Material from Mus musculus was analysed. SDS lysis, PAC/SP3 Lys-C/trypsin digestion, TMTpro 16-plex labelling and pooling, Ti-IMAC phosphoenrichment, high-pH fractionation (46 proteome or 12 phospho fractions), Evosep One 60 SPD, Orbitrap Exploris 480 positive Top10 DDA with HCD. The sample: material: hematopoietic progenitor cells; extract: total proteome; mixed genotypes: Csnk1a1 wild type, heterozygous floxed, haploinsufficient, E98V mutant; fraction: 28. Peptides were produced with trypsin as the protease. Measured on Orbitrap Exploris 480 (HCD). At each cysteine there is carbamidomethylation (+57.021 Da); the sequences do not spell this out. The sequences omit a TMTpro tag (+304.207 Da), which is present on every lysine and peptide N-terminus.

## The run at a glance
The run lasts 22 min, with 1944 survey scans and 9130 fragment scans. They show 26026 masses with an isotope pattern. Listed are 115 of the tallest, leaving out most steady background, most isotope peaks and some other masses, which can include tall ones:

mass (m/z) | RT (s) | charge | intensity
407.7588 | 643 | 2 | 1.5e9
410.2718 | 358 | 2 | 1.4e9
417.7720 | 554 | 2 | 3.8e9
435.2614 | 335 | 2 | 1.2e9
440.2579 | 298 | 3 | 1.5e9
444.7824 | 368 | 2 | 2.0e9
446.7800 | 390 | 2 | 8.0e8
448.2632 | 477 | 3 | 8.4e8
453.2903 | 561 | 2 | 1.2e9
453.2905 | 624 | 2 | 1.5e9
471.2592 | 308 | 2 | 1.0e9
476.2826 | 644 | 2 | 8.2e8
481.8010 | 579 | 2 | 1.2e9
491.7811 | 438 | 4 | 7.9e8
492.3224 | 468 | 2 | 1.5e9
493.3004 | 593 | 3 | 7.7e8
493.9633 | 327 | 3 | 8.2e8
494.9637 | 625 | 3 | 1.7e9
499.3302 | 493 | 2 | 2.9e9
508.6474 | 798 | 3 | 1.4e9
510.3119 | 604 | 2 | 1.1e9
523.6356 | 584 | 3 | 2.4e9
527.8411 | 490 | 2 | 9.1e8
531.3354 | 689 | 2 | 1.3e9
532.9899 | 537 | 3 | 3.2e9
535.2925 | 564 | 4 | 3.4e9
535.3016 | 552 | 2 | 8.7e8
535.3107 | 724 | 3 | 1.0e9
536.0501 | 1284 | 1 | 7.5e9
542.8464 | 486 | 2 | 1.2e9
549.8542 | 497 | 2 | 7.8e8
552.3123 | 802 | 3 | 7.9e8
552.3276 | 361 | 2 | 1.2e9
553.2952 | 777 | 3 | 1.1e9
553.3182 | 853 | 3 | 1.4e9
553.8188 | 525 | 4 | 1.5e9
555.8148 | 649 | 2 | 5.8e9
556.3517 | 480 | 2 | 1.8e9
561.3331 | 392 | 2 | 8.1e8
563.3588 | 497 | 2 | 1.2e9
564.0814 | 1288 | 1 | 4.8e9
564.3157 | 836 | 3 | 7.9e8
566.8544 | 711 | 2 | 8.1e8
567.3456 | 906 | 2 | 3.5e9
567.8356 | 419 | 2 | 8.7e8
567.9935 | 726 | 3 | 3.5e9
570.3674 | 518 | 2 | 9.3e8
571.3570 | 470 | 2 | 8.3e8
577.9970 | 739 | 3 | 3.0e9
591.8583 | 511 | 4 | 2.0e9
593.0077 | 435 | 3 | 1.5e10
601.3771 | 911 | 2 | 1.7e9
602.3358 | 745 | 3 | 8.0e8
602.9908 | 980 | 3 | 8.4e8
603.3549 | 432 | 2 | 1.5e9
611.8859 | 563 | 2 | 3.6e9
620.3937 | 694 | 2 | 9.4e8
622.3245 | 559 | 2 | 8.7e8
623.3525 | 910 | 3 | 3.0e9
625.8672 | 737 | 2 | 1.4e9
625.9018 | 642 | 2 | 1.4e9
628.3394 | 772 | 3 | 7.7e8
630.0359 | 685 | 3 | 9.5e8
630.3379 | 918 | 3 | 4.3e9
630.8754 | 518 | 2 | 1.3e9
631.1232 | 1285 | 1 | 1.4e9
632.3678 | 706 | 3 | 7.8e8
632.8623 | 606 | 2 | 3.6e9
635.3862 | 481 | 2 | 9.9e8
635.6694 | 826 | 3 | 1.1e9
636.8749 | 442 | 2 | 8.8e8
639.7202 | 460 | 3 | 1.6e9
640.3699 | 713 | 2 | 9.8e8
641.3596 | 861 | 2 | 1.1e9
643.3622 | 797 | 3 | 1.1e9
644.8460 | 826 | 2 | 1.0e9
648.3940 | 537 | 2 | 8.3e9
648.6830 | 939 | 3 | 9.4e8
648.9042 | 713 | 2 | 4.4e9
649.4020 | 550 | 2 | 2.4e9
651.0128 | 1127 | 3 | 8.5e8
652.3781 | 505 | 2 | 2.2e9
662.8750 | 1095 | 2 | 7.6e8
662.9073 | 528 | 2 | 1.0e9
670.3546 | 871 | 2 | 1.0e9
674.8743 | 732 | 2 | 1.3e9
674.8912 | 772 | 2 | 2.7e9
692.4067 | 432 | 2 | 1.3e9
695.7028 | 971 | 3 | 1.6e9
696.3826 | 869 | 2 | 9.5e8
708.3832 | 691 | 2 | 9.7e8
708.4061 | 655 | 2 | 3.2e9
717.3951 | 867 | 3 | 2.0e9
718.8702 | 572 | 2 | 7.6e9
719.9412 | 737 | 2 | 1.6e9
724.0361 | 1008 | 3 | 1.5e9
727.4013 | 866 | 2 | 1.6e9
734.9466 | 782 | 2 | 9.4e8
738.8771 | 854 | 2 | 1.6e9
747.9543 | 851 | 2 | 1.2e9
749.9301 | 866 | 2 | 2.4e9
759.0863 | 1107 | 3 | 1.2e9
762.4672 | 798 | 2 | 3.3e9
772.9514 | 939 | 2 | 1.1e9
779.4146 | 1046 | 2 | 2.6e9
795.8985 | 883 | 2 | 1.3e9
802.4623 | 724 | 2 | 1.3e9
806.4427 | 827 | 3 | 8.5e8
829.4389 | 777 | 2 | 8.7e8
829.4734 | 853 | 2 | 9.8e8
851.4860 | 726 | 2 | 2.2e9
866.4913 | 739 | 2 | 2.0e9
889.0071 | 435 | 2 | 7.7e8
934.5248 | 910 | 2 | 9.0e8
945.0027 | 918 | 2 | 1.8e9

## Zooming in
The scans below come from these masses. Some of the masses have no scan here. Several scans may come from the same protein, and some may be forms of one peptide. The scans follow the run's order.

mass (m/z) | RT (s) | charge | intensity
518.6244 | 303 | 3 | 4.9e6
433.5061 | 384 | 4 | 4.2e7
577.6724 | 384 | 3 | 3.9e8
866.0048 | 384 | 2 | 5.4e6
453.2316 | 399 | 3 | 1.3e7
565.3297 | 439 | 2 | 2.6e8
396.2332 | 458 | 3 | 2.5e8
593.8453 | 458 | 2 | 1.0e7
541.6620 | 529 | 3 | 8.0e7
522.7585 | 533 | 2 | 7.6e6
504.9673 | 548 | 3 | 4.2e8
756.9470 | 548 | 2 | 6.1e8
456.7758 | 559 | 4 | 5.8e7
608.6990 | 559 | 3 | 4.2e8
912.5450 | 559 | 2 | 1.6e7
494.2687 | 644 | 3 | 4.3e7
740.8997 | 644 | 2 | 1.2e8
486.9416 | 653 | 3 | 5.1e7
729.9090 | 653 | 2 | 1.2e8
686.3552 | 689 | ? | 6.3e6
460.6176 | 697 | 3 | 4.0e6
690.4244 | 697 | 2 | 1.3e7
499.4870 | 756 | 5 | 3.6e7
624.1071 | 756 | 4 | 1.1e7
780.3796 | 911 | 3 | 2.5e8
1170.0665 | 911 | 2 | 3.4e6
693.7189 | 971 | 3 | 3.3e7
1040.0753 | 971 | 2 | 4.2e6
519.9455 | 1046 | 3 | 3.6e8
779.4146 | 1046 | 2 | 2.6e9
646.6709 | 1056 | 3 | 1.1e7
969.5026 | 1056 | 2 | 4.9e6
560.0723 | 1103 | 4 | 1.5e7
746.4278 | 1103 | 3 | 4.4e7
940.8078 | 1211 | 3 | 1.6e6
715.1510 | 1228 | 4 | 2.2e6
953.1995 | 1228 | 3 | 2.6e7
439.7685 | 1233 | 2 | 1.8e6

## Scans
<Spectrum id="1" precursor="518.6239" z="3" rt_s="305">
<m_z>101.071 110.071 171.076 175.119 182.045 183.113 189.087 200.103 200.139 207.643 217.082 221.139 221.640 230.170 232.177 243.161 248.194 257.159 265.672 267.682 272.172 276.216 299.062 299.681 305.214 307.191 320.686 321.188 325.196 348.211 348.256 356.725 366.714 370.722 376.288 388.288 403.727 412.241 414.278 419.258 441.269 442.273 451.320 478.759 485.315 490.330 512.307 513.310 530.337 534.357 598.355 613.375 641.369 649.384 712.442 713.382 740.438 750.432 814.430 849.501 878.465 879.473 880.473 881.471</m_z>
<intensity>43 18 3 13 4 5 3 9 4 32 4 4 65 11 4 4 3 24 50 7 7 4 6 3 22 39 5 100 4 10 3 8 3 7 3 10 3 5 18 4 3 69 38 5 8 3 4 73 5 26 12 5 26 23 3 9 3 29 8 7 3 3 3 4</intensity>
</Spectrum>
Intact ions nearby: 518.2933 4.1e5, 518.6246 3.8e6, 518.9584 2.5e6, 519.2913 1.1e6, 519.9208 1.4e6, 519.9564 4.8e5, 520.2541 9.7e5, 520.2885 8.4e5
Peptide: HAQVTDM(+15.99)K [0.99]
Labelled peaks:
321.188,b3^2
513.310,b2
442.273,b1
221.640,b1^2
101.071,Q immonium
451.320,y1
750.432,y4-CH4SO
641.369,b3
534.357,y2-CH4SO
257.159,b2^2
649.384,y3-CH4SO
305.214,cleaved tag
110.071,H immonium
414.278,a1
598.355,y2
713.382,y3
200.103,int. AQ
814.430,y4
485.315,a2
370.722,b4^2
849.501,y5-CH4SO
267.682,y2-CH4SO^2
613.375,a3
412.241,b5-H2O^2
478.759,b6^2
217.082,int. TD
740.438,b4
712.442,a4
299.681,y2^2
189.087,int. TD-CO

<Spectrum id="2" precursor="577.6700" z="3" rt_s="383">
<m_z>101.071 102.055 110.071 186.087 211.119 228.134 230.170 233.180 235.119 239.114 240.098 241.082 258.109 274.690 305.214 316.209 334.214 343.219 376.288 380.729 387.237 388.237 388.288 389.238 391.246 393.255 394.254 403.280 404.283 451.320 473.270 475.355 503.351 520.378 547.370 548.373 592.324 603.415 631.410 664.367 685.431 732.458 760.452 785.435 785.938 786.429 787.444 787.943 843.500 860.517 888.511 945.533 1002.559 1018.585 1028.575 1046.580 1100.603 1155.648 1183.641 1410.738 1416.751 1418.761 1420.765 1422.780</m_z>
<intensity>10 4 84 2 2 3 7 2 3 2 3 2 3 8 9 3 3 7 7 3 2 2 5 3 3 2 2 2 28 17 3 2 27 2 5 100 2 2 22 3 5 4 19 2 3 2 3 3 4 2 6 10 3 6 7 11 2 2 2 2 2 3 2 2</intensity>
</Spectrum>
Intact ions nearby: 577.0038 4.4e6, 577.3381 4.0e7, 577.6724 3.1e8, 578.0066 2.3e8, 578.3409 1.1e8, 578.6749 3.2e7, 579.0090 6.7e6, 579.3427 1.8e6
Peptide: VVQEQGTHPK [0.99]
Labelled peaks:
548.373,y2
110.071,H immonium
404.283,b1
503.351,b2
631.410,b3
760.452,b4
451.320,y1
1046.580,b7
101.071,Q immonium
945.533,b6
305.214,cleaved tag
274.690,y2^2
376.288,a1
343.219,y3^2
1028.575,b7-H2O
888.511,b5
1018.585,a7
685.431,y3
102.055,E immonium
843.500,y5
732.458,a4
258.109,int. QE
240.098,int. QE-H2O
664.367,y9^2
235.119,int. HP
228.134,int. VQ
239.114,int. TH
211.119,int. TH-CO
603.415,a3
592.324,b8^2
1183.641,b8
475.355,a2
1100.603,y7
186.087,int. QG
860.517,a5
1155.648,a8

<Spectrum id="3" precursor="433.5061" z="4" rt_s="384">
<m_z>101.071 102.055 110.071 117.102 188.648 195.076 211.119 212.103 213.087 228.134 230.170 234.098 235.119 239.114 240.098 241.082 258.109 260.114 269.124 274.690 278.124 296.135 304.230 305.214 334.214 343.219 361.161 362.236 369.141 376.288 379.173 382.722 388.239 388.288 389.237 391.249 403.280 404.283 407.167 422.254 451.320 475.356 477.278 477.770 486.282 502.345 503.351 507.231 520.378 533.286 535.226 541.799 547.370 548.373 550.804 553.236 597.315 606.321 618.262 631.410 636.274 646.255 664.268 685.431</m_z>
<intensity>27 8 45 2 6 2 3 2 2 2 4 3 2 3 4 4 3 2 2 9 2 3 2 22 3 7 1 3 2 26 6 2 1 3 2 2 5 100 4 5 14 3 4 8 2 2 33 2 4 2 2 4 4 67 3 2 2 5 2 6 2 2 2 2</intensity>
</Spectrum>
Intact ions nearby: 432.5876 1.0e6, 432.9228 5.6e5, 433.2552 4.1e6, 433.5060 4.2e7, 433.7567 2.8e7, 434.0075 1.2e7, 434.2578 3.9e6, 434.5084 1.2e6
Same neutral mass as scan 2, at another charge and at about the same time. Recurring here: scan 2's b1, b2, b3, y1, y2, y2^2, y3 and y3^2.
Peptide: VVQEQGTHPK [0.99]
Labelled peaks:
404.283,b1
548.373,y2
110.071,H immonium
503.351,b2
101.071,Q immonium
376.288,a1
305.214,cleaved tag
451.320,y1
274.690,y2^2
477.770,y6-NH3^2
102.055,E immonium
343.219,y3^2
631.410,b3
606.321,y8-NH3^2
422.254,y5^2
240.098,int. QE-H2O
541.799,y7-H2O^2
477.278,y6-H2O^2
550.804,y7^2
296.135,int. GTH
239.114,int. TH
475.356,a2
211.119,int. TH-CO
258.109,int. QE
685.431,y3
278.124,int. GTH-H2O
228.134,int. VQ
486.282,y6^2
235.119,int. HP

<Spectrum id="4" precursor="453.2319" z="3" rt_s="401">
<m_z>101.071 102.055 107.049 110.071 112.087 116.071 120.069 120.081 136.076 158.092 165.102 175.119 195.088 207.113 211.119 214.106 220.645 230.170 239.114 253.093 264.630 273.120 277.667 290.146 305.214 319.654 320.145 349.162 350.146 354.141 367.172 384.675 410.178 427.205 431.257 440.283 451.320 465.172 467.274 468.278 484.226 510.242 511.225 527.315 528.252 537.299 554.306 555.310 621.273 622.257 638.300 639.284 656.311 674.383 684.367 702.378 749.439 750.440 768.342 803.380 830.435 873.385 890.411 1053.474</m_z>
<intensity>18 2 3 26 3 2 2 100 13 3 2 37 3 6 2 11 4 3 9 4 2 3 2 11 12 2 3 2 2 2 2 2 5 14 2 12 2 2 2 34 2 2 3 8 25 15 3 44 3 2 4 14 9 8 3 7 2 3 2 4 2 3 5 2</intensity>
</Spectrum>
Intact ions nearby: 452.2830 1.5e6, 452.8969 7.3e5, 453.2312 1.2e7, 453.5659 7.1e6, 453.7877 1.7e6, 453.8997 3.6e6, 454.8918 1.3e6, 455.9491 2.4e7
Peptide: YSFQTHDR [0.99]
Labelled peaks:
120.081,F immonium
555.310,b2
175.119,y1
468.278,b1
110.071,H immonium
528.252,y4
101.071,Q immonium
537.299,b2-H2O
427.205,y3
639.284,y5-NH3
136.076,Y immonium
440.283,a1
305.214,cleaved tag
290.146,y2
214.106,y3^2
656.311,y5
239.114,int. TH
527.315,a2
674.383,a3
702.378,b3
890.411,y7
410.178,y3-NH3
638.300,y5-H2O
253.093,int. HD
803.380,y6
158.092,y1-NH3
684.367,b3-H2O
112.087,R-NH3 immonium
320.145,y5-NH3^2
873.385,y7-NH3
511.225,y4-NH3
273.120,y2-NH3
264.630,y4^2
211.119,int. TH-CO
510.242,y4-H2O
367.172,int. QTH
354.141,int. THD
319.654,y5-H2O^2
830.435,b4
349.162,int. QTH-H2O

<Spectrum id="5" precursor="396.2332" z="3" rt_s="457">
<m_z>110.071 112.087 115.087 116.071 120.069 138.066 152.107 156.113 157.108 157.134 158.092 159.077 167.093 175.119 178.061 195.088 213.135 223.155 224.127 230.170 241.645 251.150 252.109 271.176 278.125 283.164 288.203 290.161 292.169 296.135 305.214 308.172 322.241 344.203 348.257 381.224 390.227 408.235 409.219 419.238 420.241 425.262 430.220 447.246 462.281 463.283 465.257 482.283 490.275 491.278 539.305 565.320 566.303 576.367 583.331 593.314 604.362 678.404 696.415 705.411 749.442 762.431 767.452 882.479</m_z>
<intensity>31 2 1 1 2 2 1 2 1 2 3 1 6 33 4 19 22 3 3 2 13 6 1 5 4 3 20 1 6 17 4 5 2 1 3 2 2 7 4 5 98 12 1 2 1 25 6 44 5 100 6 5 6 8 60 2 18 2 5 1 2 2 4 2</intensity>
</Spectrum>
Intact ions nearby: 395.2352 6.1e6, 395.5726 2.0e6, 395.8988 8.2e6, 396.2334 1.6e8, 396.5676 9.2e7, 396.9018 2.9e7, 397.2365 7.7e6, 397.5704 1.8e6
Peptide: DALTGHLR [0.99]
Labelled peaks:
491.278,b2
420.241,b1
583.331,y5
482.283,y4
175.119,y1
110.071,H immonium
463.283,a2
213.135,y3^2
288.203,y2
195.088,int. GH
604.362,b3
296.135,int. TGH
241.645,y4^2
425.262,y3
576.367,a3
408.235,y3-NH3
566.303,y5-NH3
465.257,y4-NH3
251.150,int. HL
167.093,int. GH-CO
292.169,y5^2
696.415,y6
271.176,y2-NH3
565.320,y5-H2O
308.172,int. GHL
409.219,int. LTGH
767.452,y7
305.214,cleaved tag
278.125,int. TGH-H2O
158.092,y1-NH3
223.155,int. HL-CO
283.164,y5-H2O^2
390.227,parent-H2O^3
112.087,R-NH3 immonium
749.442,y7-H2O
762.431,b5
678.404,y6-H2O
159.077,int. TG
157.108,y1-H2O
705.411,b4

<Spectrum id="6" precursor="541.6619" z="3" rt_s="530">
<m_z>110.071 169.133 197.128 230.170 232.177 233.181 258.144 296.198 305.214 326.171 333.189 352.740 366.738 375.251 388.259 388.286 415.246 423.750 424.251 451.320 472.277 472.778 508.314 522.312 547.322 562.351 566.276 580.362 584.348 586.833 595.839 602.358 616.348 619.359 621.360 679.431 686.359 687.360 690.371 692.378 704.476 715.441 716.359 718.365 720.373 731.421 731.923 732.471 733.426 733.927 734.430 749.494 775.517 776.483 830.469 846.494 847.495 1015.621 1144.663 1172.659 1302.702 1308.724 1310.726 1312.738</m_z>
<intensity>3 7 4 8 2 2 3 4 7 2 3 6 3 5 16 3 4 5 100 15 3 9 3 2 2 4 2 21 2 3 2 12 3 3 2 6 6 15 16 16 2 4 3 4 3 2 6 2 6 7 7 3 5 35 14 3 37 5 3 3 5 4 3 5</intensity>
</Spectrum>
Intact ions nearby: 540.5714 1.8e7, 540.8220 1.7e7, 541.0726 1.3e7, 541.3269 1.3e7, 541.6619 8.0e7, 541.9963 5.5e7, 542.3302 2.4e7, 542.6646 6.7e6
Peptide: RGTLDPVEK [0.99]
Labelled peaks:
424.251,b5^2
847.495,b5
776.483,y4
580.362,y2
451.320,y1
830.469,b5-NH3
602.358,b3-NH3
472.778,b6^2
169.133,int. PV-CO
305.214,cleaved tag
679.431,y3
415.246,b5-H2O^2
197.128,int. PV
715.441,b4-NH3
562.351,y2-H2O
586.833,b8^2
1144.663,y8-H2O
1172.659,b8
366.738,b4^2
522.312,b7^2
704.476,a4
732.471,b4
326.171,int. LDP

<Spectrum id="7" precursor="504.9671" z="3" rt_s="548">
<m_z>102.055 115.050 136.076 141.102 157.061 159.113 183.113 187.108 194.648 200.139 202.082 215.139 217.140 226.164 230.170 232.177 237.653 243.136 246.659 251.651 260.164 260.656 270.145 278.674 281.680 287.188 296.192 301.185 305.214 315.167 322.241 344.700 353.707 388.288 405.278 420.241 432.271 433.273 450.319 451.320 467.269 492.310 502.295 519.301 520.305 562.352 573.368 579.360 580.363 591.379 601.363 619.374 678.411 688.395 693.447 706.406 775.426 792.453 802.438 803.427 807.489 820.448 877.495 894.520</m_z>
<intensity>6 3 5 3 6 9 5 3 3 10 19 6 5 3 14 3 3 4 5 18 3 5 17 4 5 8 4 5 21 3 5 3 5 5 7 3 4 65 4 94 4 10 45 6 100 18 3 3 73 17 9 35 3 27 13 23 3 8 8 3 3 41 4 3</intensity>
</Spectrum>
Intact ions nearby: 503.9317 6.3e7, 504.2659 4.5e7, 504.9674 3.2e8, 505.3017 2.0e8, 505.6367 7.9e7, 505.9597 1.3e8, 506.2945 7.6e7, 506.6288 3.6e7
Peptide: QSVSNLEK [0.99]
Labelled peaks:
520.305,b2
451.320,y1
580.363,y2
433.273,b1
502.295,b2-H2O
820.448,b5
619.374,b3
688.395,b4-H2O
706.406,b4
305.214,cleaved tag
202.082,int. SN
562.352,y2-H2O
591.379,a3
693.447,y3
492.310,a2
601.363,b3-H2O
159.113,int. SV-CO
802.438,b5-H2O
792.453,a5
405.278,a1
102.055,E immonium
215.139,int. LE-CO
281.680,y2-H2O^2
243.136,int. LE
877.495,y5-NH3
803.427,b5-NH3
678.411,a4
187.108,int. SV
807.489,y4
315.167,int. SNL
894.520,y5
226.164,y1^2

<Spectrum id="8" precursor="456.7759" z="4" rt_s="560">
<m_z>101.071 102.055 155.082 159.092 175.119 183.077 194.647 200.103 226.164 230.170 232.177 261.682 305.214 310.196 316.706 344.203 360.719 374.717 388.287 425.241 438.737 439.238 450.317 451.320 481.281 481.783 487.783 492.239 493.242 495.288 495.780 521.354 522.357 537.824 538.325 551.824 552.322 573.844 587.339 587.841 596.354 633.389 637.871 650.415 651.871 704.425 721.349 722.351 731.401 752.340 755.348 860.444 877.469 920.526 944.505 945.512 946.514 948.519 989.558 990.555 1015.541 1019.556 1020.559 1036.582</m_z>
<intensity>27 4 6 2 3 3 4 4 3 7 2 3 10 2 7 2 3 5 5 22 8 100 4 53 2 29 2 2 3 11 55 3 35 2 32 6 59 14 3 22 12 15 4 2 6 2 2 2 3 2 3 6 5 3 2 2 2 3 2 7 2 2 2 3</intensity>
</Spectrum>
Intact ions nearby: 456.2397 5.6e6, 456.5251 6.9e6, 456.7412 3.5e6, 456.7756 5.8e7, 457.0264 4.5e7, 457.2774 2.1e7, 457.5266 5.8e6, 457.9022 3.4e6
Peptide: ASREEILAQAK [0.99]
Labelled peaks:
439.238,b5^2
552.322,b7^2
495.780,b6^2
451.320,y1
522.357,y2
101.071,Q immonium
587.841,b8^2
633.389,y3-NH3
305.214,cleaved tag
990.555,b6
860.444,b5-NH3
651.871,b9^2
374.717,b4^2
877.469,b5
200.103,int. AQ
102.055,E immonium
261.682,y2^2
226.164,y1^2
731.401,b4-NH3
310.196,b3^2
704.425,y4-NH3
650.415,y3

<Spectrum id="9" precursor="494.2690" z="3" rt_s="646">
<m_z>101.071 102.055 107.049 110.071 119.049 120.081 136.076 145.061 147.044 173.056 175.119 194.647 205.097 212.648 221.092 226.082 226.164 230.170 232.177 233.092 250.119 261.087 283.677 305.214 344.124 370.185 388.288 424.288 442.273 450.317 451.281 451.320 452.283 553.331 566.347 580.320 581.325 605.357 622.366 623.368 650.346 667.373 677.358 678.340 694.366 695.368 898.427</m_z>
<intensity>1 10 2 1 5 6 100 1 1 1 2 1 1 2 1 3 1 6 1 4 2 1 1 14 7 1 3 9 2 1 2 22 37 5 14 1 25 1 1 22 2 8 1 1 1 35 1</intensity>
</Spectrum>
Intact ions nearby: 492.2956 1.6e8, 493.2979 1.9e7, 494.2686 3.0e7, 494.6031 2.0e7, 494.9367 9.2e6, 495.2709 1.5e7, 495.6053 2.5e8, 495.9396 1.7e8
Peptide: FENYGDK [0.95]
Labelled peaks:
136.076,Y immonium
452.283,b1
695.368,b3
581.325,b2
623.368,y3
451.320,y1
305.214,cleaved tag
566.347,y2
102.055,E immonium
424.288,a1
667.373,a3
120.081,F immonium
553.331,a2
226.164,y1^2
677.358,b3-H2O
605.357,y3-H2O
283.677,y2^2
221.092,int. YG
173.056,int. GD
678.340,b3-NH3
145.061,int. GD-CO
898.427,b5-NH3

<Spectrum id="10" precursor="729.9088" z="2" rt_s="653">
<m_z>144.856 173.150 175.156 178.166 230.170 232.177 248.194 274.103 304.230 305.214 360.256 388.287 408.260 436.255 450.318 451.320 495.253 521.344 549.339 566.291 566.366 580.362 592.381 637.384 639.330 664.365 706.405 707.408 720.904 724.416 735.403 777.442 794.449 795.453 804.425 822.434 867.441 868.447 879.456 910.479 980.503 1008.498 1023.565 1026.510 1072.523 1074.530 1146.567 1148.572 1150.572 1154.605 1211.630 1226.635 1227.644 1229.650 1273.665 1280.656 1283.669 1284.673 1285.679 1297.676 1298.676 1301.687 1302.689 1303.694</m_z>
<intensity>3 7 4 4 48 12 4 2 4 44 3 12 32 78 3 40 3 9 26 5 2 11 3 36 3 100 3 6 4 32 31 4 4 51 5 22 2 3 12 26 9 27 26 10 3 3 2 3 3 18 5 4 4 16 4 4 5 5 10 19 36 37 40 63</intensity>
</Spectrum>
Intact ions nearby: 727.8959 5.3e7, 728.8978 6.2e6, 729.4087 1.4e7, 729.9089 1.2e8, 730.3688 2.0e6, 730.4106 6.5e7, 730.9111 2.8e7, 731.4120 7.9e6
Peptide: MLDASGEK [0.99]
Labelled peaks:
664.365,b3
436.255,b1
795.453,y5
305.214,cleaved tag
451.320,y1
637.384,y3
724.416,y4
408.260,a1
735.403,b4
1008.498,b7
1023.565,y7
549.339,b2
910.479,y6
822.434,b5
879.456,b6
580.362,y2
521.344,a2
980.503,a7
707.408,a4
804.425,b5-H2O
720.904,parent-H2O^2
777.442,y5-H2O
706.405,y4-H2O
274.103,int. DAS

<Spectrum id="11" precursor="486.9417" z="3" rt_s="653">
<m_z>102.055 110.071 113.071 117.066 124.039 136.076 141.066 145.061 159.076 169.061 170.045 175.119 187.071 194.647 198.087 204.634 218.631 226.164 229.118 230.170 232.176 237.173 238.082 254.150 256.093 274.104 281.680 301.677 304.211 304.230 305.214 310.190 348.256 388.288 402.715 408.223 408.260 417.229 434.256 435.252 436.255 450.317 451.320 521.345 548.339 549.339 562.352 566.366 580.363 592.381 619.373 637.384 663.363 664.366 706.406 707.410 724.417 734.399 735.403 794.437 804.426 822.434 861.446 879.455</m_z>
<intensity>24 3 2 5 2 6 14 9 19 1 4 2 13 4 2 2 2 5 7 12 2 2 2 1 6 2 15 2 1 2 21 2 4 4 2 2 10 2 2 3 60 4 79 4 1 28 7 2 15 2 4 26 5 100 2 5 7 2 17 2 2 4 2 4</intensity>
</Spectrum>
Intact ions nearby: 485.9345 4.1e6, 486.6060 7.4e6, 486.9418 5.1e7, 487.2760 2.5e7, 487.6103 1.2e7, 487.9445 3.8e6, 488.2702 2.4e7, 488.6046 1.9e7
Same neutral mass as scan 10, in a different charge state and at about the same time. Shared peaks include that scan's b3, b4, b5, b6, y1, y2, y3 and y4.
Peptide: MLDASGEK [0.99]
Labelled peaks:
664.366,b3
451.320,y1
436.255,b1
549.339,b2
637.384,y3
102.055,E immonium
305.214,cleaved tag
159.076,int. AS
735.403,b4
580.363,y2
281.680,y2-H2O^2
141.066,int. AS-H2O
187.071,int. DA
408.260,a1
145.061,int. SG
724.417,y4
229.118,int. LD
562.352,y2-H2O
256.093,int. DAS-H2O
117.066,int. SG-CO
707.410,a4
226.164,y1^2
822.434,b5
521.345,a2
619.373,y3-H2O
879.455,b6
794.437,a5
706.406,y4-H2O
310.190,y3-H2O^2
274.104,int. DAS
804.426,b5-H2O
861.446,b6-H2O

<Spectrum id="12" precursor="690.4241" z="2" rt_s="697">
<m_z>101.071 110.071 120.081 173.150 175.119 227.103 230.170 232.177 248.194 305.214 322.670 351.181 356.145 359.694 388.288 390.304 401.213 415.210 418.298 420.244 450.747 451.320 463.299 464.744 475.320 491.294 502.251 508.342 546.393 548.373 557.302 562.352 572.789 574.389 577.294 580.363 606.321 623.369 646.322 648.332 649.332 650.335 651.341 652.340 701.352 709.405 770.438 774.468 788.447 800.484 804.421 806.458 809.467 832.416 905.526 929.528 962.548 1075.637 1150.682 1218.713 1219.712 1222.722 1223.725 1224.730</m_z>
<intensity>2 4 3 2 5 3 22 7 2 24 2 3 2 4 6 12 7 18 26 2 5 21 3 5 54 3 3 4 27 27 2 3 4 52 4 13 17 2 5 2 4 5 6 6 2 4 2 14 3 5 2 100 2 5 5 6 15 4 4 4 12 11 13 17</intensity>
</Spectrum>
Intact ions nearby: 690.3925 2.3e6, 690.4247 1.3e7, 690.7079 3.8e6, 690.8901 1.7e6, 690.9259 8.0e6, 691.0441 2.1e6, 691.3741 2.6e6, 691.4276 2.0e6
Peptide: LGVPEEK [0.99]
Labelled peaks:
806.458,y4
475.320,b2
574.389,b3
546.393,a3
418.298,b1
305.214,cleaved tag
451.320,y1
962.548,y6
580.363,y2
390.304,a1
929.528,b6
905.526,y5
800.484,b5
709.405,y3
788.447,y4-H2O
562.352,y2-H2O
227.103,int. PE
356.145,int. PEE

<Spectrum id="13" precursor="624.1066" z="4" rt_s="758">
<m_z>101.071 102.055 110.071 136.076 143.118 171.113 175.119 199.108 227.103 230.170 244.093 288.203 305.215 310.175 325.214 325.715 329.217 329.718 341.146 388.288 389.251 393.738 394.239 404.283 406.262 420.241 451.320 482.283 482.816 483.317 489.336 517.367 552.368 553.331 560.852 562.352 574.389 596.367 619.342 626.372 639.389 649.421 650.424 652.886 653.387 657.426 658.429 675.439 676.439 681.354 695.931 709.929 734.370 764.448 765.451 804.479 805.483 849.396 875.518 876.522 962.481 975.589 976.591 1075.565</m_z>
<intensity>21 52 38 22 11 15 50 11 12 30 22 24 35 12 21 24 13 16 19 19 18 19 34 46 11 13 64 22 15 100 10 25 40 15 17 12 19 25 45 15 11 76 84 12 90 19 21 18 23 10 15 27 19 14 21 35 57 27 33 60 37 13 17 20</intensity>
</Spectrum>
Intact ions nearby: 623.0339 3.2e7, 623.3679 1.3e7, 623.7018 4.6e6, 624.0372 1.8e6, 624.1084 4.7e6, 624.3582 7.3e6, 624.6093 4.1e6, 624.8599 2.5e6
Peptide: DLKPENILLDDHGHIR [0.99]
Labelled peaks:
483.317,b3^2
653.387,b6^2
102.055,E immonium
175.119,y1
619.342,y5
110.071,H immonium
962.481,y8
305.215,cleaved tag
849.396,y7
709.929,b7^2
596.367,b5^2
288.203,y2
482.283,y4
1075.565,y9
341.146,int. PEN
734.370,y6
420.241,b1
310.175,y5^2

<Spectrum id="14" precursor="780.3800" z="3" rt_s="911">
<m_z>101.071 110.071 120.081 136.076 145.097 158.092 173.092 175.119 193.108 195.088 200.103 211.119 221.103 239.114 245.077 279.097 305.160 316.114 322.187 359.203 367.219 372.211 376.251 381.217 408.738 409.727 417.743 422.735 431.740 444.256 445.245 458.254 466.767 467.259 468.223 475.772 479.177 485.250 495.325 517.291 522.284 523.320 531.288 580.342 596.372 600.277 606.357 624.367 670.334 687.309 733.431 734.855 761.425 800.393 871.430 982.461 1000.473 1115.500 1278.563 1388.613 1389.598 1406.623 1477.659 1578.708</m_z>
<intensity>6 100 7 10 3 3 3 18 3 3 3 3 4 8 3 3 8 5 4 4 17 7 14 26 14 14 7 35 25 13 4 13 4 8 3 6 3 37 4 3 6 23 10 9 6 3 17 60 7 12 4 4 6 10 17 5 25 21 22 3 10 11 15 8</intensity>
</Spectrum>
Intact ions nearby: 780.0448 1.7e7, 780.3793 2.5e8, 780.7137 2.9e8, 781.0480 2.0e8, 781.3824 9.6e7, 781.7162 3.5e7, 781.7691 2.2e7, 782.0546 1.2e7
Peptide: AFTHTAQYDEAISDYFR [0.99]
Labelled peaks:
110.071,H immonium
624.367,b3
485.250,y3
422.735,b5-H2O^2
381.217,b4^2
1000.473,y8
431.740,b5^2
523.320,b2
1278.563,y10
1115.500,y9
175.119,y1
606.357,b3-H2O
871.430,y7
1477.659,y12
376.251,b1
458.254,b6-H2O^2
687.309,y5
1406.623,y11
1389.598,y11-NH3
800.393,y6
136.076,Y immonium
531.288,b7^2
467.259,b6^2
239.114,int. TH
1578.708,y13
305.160,y2-NH3
120.081,F immonium
372.211,b4-H2O^2
670.334,b9^2
596.372,a3
761.425,b4
101.071,Q immonium
522.284,b7-H2O^2
316.114,int. DEA
733.431,a4
221.103,int. TH-H2O
734.855,b10^2
322.187,y2
495.325,a2
245.077,int. DE
158.092,y1-NH3
173.092,int. TA
145.097,int. TA-CO
1388.613,y11-H2O
479.177,int. YDEA
600.277,y4
200.103,int. AQ
211.119,int. TH-CO
468.223,y3-NH3
279.097,int. YD

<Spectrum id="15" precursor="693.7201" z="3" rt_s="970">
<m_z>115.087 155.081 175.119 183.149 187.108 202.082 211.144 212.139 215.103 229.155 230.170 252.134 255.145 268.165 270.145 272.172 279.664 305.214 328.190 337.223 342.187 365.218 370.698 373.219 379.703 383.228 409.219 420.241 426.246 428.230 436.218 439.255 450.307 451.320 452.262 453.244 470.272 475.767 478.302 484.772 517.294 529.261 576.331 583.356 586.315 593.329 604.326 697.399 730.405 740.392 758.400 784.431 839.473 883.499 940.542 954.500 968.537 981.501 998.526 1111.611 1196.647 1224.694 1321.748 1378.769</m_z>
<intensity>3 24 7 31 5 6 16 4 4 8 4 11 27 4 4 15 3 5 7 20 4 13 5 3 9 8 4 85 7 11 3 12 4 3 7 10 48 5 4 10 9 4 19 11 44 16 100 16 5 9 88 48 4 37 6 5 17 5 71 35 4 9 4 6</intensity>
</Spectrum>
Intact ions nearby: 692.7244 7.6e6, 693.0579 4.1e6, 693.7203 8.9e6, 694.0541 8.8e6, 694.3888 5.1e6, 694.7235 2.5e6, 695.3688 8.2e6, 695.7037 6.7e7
Peptide: DPSPGPLIDVSNIPTPR [0.99]
Labelled peaks:
604.326,b3
758.400,b5
420.241,b1
998.526,y9
784.431,y7
470.272,y4
586.315,b3-H2O
883.499,y8
1111.611,y10
183.149,int. PL-CO
255.145,y2-NH3
155.081,int. PG
576.331,a3
968.537,b7
593.329,int. PGPLID
211.144,int. PL
697.399,y6
272.172,y2
365.218,int. PGPL
439.255,int. PLID
583.356,y5
252.134,int. PGP
453.244,y4-NH3
1224.694,y11
517.294,b2
740.392,b5-H2O
175.119,y1
452.262,y4-H2O
1378.769,y13
202.082,int. SN
940.542,a7
187.108,int. VS
981.501,y9-NH3
305.214,cleaved tag
730.405,a5
1321.748,y12
1196.647,b9
215.103,int. DV
268.165,int. GPL
478.302,int. PGPLI
373.219,y3
436.218,int. PSPGP

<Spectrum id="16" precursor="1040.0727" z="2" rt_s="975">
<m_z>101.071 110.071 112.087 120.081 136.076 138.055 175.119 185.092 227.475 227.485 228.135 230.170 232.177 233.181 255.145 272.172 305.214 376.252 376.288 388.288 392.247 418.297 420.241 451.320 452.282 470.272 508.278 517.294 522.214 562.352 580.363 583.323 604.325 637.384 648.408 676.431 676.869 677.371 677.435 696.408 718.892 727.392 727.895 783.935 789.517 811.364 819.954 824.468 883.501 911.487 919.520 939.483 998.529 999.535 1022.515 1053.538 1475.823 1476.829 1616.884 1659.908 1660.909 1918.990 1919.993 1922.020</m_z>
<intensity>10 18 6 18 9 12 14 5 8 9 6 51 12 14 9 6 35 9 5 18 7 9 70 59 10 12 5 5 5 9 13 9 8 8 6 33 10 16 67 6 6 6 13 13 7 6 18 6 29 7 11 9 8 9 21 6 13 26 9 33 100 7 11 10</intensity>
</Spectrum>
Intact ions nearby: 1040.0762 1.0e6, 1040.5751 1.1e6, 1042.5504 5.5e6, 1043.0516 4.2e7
Same neutral mass as scan 15, at another charge and at about the same time. Shared peaks include scan 15's b1, b2, b3, y1, y2, y4, y8 and y9.
Peptide: DPSPGPLIDVSNIPTPR [0.99]
Labelled peaks:
420.241,b1
305.214,cleaved tag
1659.908,y16
883.501,y8
175.119,y1
1475.823,y14
470.272,y4
999.535,y9 M+1
255.145,y2-NH3
998.529,y9
604.325,b3
392.247,a1
272.172,y2
112.087,R-NH3 immonium
517.294,b2

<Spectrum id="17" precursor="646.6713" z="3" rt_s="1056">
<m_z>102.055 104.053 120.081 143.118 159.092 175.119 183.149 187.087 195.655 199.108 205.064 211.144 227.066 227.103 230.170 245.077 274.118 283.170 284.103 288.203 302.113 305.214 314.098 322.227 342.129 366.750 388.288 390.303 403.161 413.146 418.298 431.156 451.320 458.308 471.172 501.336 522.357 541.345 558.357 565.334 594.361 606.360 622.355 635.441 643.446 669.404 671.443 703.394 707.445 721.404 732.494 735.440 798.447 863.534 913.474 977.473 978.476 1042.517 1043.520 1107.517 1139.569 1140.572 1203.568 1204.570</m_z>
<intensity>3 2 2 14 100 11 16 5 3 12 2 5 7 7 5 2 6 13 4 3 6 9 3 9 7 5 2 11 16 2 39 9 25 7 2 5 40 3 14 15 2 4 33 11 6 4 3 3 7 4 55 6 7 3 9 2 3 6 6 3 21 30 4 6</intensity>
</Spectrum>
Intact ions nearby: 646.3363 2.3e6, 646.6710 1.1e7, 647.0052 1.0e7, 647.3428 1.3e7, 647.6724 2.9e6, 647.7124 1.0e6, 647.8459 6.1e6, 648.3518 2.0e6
Peptide: IM(+15.99)GIPEDEQM(+15.99)GLLR [0.99]
Labelled peaks:
418.298,b1
622.355,b3
1139.569,y10-CH4SO
565.334,b2
558.357,b3-CH4SO
175.119,y1
390.303,a1
913.474,y8-CH4SO
305.214,cleaved tag
707.445,a4
458.308,y4
798.447,y7-CH4SO
735.440,b4
1043.520,y9-CH4SO M+1
1042.517,y9-CH4SO
501.336,b2-CH4SO
669.404,y6-CH4SO
1203.568,y10
671.443,b4-CH4SO
102.055,E immonium
541.345,y5-CH4SO
288.203,y2
104.053,M immonium
594.361,a3
977.473,y8

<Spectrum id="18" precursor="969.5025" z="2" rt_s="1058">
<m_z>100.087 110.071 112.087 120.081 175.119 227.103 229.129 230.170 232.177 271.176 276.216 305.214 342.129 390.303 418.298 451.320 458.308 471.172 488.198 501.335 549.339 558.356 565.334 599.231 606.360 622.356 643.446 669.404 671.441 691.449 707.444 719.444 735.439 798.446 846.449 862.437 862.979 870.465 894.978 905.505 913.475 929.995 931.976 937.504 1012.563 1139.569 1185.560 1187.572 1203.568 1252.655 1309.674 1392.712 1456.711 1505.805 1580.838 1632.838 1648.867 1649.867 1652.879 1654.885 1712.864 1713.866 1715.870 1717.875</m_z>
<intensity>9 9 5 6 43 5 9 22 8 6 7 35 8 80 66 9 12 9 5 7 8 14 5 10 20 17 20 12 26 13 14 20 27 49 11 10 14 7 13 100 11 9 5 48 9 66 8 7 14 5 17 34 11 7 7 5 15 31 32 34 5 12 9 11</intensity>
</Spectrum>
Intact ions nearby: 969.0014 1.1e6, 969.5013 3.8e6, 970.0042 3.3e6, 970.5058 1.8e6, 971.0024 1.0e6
Same neutral mass as scan 17, at another charge and at about the same time. Recurring here: scan 17's b1, b2, b3, b4, y1, y4 and y10.
Peptide: IM(+15.99)GIPEDEQM(+15.99)GLLR [0.98]
Labelled peaks:
390.303,a1
418.298,b1
1139.569,y10-CH4SO
798.446,y7-CH4SO
937.504,parent-CH4SO^2
175.119,y1
305.214,cleaved tag
735.439,b4
671.441,b4-CH4SO
1309.674,y12-CH4SO
622.356,b3
1203.568,y10
707.444,a4
558.356,b3-CH4SO
669.404,y6-CH4SO
458.308,y4
913.475,y8-CH4SO
1456.711,y13-CH4SO
599.231,int. PEDEQ
862.437,y7
471.172,int. PEDE
1012.563,b7-CH4SO
342.129,int. PED
1185.560,y10-H2O
501.335,b2-CH4SO
271.176,y2-NH3
565.334,b2
112.087,R-NH3 immonium
1252.655,y11-CH4SO

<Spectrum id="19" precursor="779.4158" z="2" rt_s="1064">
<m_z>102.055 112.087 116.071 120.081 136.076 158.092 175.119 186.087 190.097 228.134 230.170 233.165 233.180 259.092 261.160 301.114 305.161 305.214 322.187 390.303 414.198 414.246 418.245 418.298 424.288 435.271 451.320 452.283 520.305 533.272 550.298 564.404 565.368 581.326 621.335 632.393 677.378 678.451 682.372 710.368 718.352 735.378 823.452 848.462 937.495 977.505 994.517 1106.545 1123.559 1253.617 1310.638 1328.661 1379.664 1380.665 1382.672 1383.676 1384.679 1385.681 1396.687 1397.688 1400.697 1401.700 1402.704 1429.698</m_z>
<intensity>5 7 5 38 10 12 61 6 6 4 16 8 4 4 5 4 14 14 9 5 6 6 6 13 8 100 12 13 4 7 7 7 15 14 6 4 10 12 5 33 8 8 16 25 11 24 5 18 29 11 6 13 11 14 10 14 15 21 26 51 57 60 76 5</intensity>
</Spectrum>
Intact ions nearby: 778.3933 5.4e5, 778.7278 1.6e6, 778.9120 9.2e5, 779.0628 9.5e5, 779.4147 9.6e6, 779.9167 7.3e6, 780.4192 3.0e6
Peptide: FEELNADLFR [0.99]
Labelled peaks:
435.271,y3
175.119,y1
120.081,F immonium
710.368,b3
1123.559,b7
848.462,y7
977.505,y8
1106.545,y9
823.452,b4
305.161,y2-NH3
305.214,cleaved tag
581.326,b2
452.283,b1
158.092,y1-NH3
937.495,b5
322.187,y2
735.378,y6
424.288,a1
718.352,y6-NH3
233.165,int. LF-CO
533.272,y4-NH3
550.298,y4
112.087,R-NH3 immonium
621.335,y5
186.087,int. NA
418.245,y3-NH3
414.198,int. LNAD
261.160,int. LF
682.372,a3
102.055,E immonium
301.114,int. NAD
259.092,int. EE
228.134,int. LN

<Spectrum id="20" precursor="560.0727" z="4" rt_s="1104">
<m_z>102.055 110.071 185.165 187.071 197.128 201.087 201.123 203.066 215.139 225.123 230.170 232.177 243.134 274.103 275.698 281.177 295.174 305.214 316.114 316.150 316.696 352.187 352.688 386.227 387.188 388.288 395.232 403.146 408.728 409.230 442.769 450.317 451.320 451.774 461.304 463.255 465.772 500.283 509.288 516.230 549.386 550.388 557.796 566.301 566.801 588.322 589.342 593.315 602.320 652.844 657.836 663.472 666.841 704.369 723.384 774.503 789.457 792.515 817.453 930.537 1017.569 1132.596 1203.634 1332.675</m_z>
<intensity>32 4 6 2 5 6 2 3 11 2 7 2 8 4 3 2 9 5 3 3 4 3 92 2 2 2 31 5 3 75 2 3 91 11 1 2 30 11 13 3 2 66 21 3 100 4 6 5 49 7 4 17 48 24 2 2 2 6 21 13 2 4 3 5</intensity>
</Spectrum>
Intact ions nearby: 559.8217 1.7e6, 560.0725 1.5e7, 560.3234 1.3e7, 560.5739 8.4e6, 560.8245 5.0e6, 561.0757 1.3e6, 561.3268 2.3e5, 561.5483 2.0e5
Peptide: FHDIISDAEIEIVK [0.99]
Labelled peaks:
566.801,b7^2
352.688,b3^2
451.320,y1
409.230,b4^2
550.388,y2
602.320,b8^2
666.841,b9^2
102.055,E immonium
465.772,b5^2
704.369,b3
557.796,b7-H2O^2
817.453,b4
663.472,y3
509.288,b6^2
930.537,b5
215.139,int. EI-CO
500.283,b6-H2O^2
295.174,b2^2
243.134,int. EI
589.342,b2
792.515,y4
201.087,int. AE
305.214,cleaved tag
403.146,int. SDAE
1332.675,b9
593.315,b8-H2O^2
657.836,b9-H2O^2
274.103,int. SDA
110.071,H immonium
1132.596,b7
275.698,y2^2
316.150,int. ISD
316.114,int. DAE
203.066,int. SD
1203.634,b8
774.503,y4-H2O
387.188,int. ISDA
723.384,b10^2
201.123,int. IS
789.457,a4
187.071,int. DA
225.123,int. EI-H2O
1017.569,b6

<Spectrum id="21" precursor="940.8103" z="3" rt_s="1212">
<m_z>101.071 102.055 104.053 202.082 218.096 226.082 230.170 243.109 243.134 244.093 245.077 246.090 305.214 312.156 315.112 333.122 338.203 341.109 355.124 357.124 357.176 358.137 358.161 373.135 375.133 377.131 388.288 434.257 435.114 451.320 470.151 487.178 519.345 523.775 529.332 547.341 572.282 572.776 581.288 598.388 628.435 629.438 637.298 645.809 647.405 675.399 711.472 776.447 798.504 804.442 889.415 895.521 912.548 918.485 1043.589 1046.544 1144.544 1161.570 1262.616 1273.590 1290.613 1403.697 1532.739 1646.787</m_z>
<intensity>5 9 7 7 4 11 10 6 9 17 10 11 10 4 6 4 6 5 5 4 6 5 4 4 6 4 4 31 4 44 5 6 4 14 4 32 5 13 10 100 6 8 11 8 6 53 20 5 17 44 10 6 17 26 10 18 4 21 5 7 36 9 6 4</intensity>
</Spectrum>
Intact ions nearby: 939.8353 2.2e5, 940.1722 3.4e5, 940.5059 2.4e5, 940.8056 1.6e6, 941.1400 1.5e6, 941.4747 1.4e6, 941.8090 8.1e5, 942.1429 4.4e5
Peptide: ELQENQDEIENMMNSIFK [0.99]
Labelled peaks:
598.388,y2
675.399,b3
451.320,y1
804.442,b4
1290.613,b8
547.341,b2
434.257,b1
918.485,b5
1161.570,b7
711.472,y3
1046.544,b6
798.504,y4
912.548,y5
244.093,int. EN
226.082,int. EN-H2O
246.090,int. NM
305.214,cleaved tag
1043.589,y6
245.077,int. DE
1403.697,b9
102.055,E immonium
243.134,int. EI
104.053,M immonium
202.082,int. NS
1273.590,b8-NH3
487.178,int. ENQD
1532.739,b10
315.112,int. MNS-H2O
375.133,int. ENM
357.176,int. IEN
895.521,y5-NH3
647.405,a3
243.109,int. NQ
1262.616,a8
358.137,int. NQD
776.447,a4
355.124,int. QDE-H2O
101.071,Q immonium
373.135,int. QDE
1646.787,b11
519.345,a2
218.096,int. NM-CO
357.124,int. ENM-H2O
529.332,b2-H2O
1144.544,b7-NH3
333.122,int. MNS
358.161,int. DEI
377.131,int. NMM

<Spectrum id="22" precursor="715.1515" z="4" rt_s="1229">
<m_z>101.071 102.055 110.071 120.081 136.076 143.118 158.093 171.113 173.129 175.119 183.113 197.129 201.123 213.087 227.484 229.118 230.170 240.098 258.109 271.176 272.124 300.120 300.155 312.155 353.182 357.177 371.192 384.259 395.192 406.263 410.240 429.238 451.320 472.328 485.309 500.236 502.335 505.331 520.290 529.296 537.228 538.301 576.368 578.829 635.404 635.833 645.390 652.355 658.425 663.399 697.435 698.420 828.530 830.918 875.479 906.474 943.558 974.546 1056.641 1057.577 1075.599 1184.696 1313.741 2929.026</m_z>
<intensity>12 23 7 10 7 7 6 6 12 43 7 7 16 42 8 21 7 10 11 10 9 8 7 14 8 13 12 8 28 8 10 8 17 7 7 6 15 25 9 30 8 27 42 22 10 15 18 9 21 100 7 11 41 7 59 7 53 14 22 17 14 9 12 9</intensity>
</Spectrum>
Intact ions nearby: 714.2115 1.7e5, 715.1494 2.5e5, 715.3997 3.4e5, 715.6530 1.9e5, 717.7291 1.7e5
Peptide: TVASPDVTVEAAVEQIDIGGVTLLR [0.99]
Labelled peaks:
663.399,b4
875.479,b6
943.558,y9
175.119,y1
576.368,b3
213.087,int. PD
828.530,y8
505.331,b2
102.055,E immonium
1056.641,y10
229.118,int. VE
658.425,y6
645.390,b4-H2O
1057.577,b8-H2O
201.123,int. VT
502.335,y4
974.546,b7
312.155,int. PDV
1075.599,b8
357.177,int. VEQ
173.129,int. VT-CO
371.192,int. EQI
1313.741,y12
101.071,Q immonium
698.420,y7-NH3
258.109,int. EQ
240.098,int. EQ-H2O
271.176,y2-NH3
635.404,a4
1184.696,y11
272.124,int. EAA
406.263,b1
353.182,int. EQI-H2O
429.238,int. VTVE
384.259,y3-NH3
300.120,int. SPD
300.155,int. VEA
143.118,int. VA-CO
183.113,int. VT-H2O
485.309,y4-NH3
697.435,y7-H2O
158.093,y1-NH3
171.113,int. VA

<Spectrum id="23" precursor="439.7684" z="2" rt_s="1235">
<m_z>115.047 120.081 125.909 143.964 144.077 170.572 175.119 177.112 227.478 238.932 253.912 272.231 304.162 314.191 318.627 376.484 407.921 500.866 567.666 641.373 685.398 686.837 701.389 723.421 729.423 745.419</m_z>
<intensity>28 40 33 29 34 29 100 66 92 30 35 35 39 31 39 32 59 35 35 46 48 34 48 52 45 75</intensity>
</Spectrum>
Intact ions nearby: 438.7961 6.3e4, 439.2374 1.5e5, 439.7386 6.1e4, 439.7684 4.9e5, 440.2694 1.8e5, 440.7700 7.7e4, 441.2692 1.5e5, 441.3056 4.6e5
Peptide: none found

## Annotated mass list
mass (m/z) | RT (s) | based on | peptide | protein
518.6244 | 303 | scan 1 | HAQVTDM(+15.99)K | Myh9
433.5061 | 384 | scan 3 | VVQEQGTHPK | Myh9
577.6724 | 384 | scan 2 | VVQEQGTHPK | Myh9
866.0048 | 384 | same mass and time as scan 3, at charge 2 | VVQEQGTHPK | Myh9
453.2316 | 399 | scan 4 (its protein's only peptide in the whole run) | YSFQTHDR | Akt1 (rests on one peptide)
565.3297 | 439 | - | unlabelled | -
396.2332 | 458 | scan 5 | DALTGHLR | Ikzf1 (or a close relative)
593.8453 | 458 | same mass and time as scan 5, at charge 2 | DALTGHLR | Ikzf1 (or a close relative)
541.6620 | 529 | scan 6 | RGTLDPVEK | Hspa8
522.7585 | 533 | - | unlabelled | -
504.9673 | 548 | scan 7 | QSVSNLEK | Myh9
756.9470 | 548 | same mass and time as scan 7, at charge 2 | QSVSNLEK | Myh9
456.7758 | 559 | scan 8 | ASREEILAQAK | Myh9
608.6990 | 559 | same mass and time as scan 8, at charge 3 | ASREEILAQAK | Myh9
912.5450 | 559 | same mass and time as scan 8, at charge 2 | ASREEILAQAK | Myh9
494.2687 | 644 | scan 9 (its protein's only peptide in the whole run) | FENYGDK | Hnrnpul1 (rests on one peptide)
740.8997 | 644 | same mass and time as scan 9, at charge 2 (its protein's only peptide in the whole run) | FENYGDK | Hnrnpul1 (rests on one peptide)
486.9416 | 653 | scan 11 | MLDASGEK | Ikzf1
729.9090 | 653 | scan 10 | MLDASGEK | Ikzf1
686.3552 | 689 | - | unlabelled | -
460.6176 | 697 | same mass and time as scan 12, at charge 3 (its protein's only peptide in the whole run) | LGVPEEK | Lrch1 (rests on one peptide)
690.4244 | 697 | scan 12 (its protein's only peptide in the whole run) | LGVPEEK | Lrch1 (rests on one peptide)
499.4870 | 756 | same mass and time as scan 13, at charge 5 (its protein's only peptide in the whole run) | DLKPENILLDDHGHIR | Grk4 (or a close relative) (rests on one peptide)
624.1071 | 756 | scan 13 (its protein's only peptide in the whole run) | DLKPENILLDDHGHIR | Grk4 (or a close relative) (rests on one peptide)
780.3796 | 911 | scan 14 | AFTHTAQYDEAISDYFR | Atic
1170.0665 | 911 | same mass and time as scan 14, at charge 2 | AFTHTAQYDEAISDYFR | Atic
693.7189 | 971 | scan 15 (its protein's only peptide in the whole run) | DPSPGPLIDVSNIPTPR | Exoc4 (rests on one peptide)
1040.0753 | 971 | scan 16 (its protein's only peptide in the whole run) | DPSPGPLIDVSNIPTPR | Exoc4 (rests on one peptide)
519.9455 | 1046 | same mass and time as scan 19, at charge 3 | FEELNADLFR | Hspa8 (or a close relative)
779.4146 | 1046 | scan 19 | FEELNADLFR | Hspa8 (or a close relative)
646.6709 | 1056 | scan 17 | IM(+15.99)GIPEDEQM(+15.99)GLLR | Myh9
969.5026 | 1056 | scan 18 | IM(+15.99)GIPEDEQM(+15.99)GLLR | Myh9
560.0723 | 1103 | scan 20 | FHDIISDAEIEIVK | P4ha1
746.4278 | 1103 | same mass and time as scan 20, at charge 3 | FHDIISDAEIEIVK | P4ha1
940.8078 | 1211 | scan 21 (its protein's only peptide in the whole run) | ELQENQDEIENMMNSIFK | Stag1 (rests on one peptide)
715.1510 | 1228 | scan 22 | TVASPDVTVEAAVEQIDIGGVTLLR | Atic
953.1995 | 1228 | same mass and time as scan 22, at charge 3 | TVASPDVTVEAAVEQIDIGGVTLLR | Atic
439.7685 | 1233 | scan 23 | unlabelled | -

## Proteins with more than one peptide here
- Scans 1, 2, 3, 7, 8, 17 and 18: 5 peptides of Myosin-9 (Myh9, Q8VDD5). These scans cover residues 328-341, 546-555, 1363-1370, 1434-1441 and 1659-1669 of its 1960 residues.
- Scans 5, 10 and 11: 2 peptides of DNA-binding protein Ikaros (Ikzf1, Q03267). These scans cover residues 84-91 and 185-192 of its 517 residues. 1 of the peptides could also come from a close relative.
- Scans 6 and 19: 2 peptides of Heat shock cognate 71 kDa protein (Hspa8, P63017). These scans cover residues 302-319 of its 646 residues. 1 of the peptides could also come from a close relative.
- Scans 14 and 22: 2 peptides of Bifunctional purine biosynthesis protein ATIC (Atic, Q9CWJ9). These scans cover residues 109-133 and 178-194 of its 592 residues.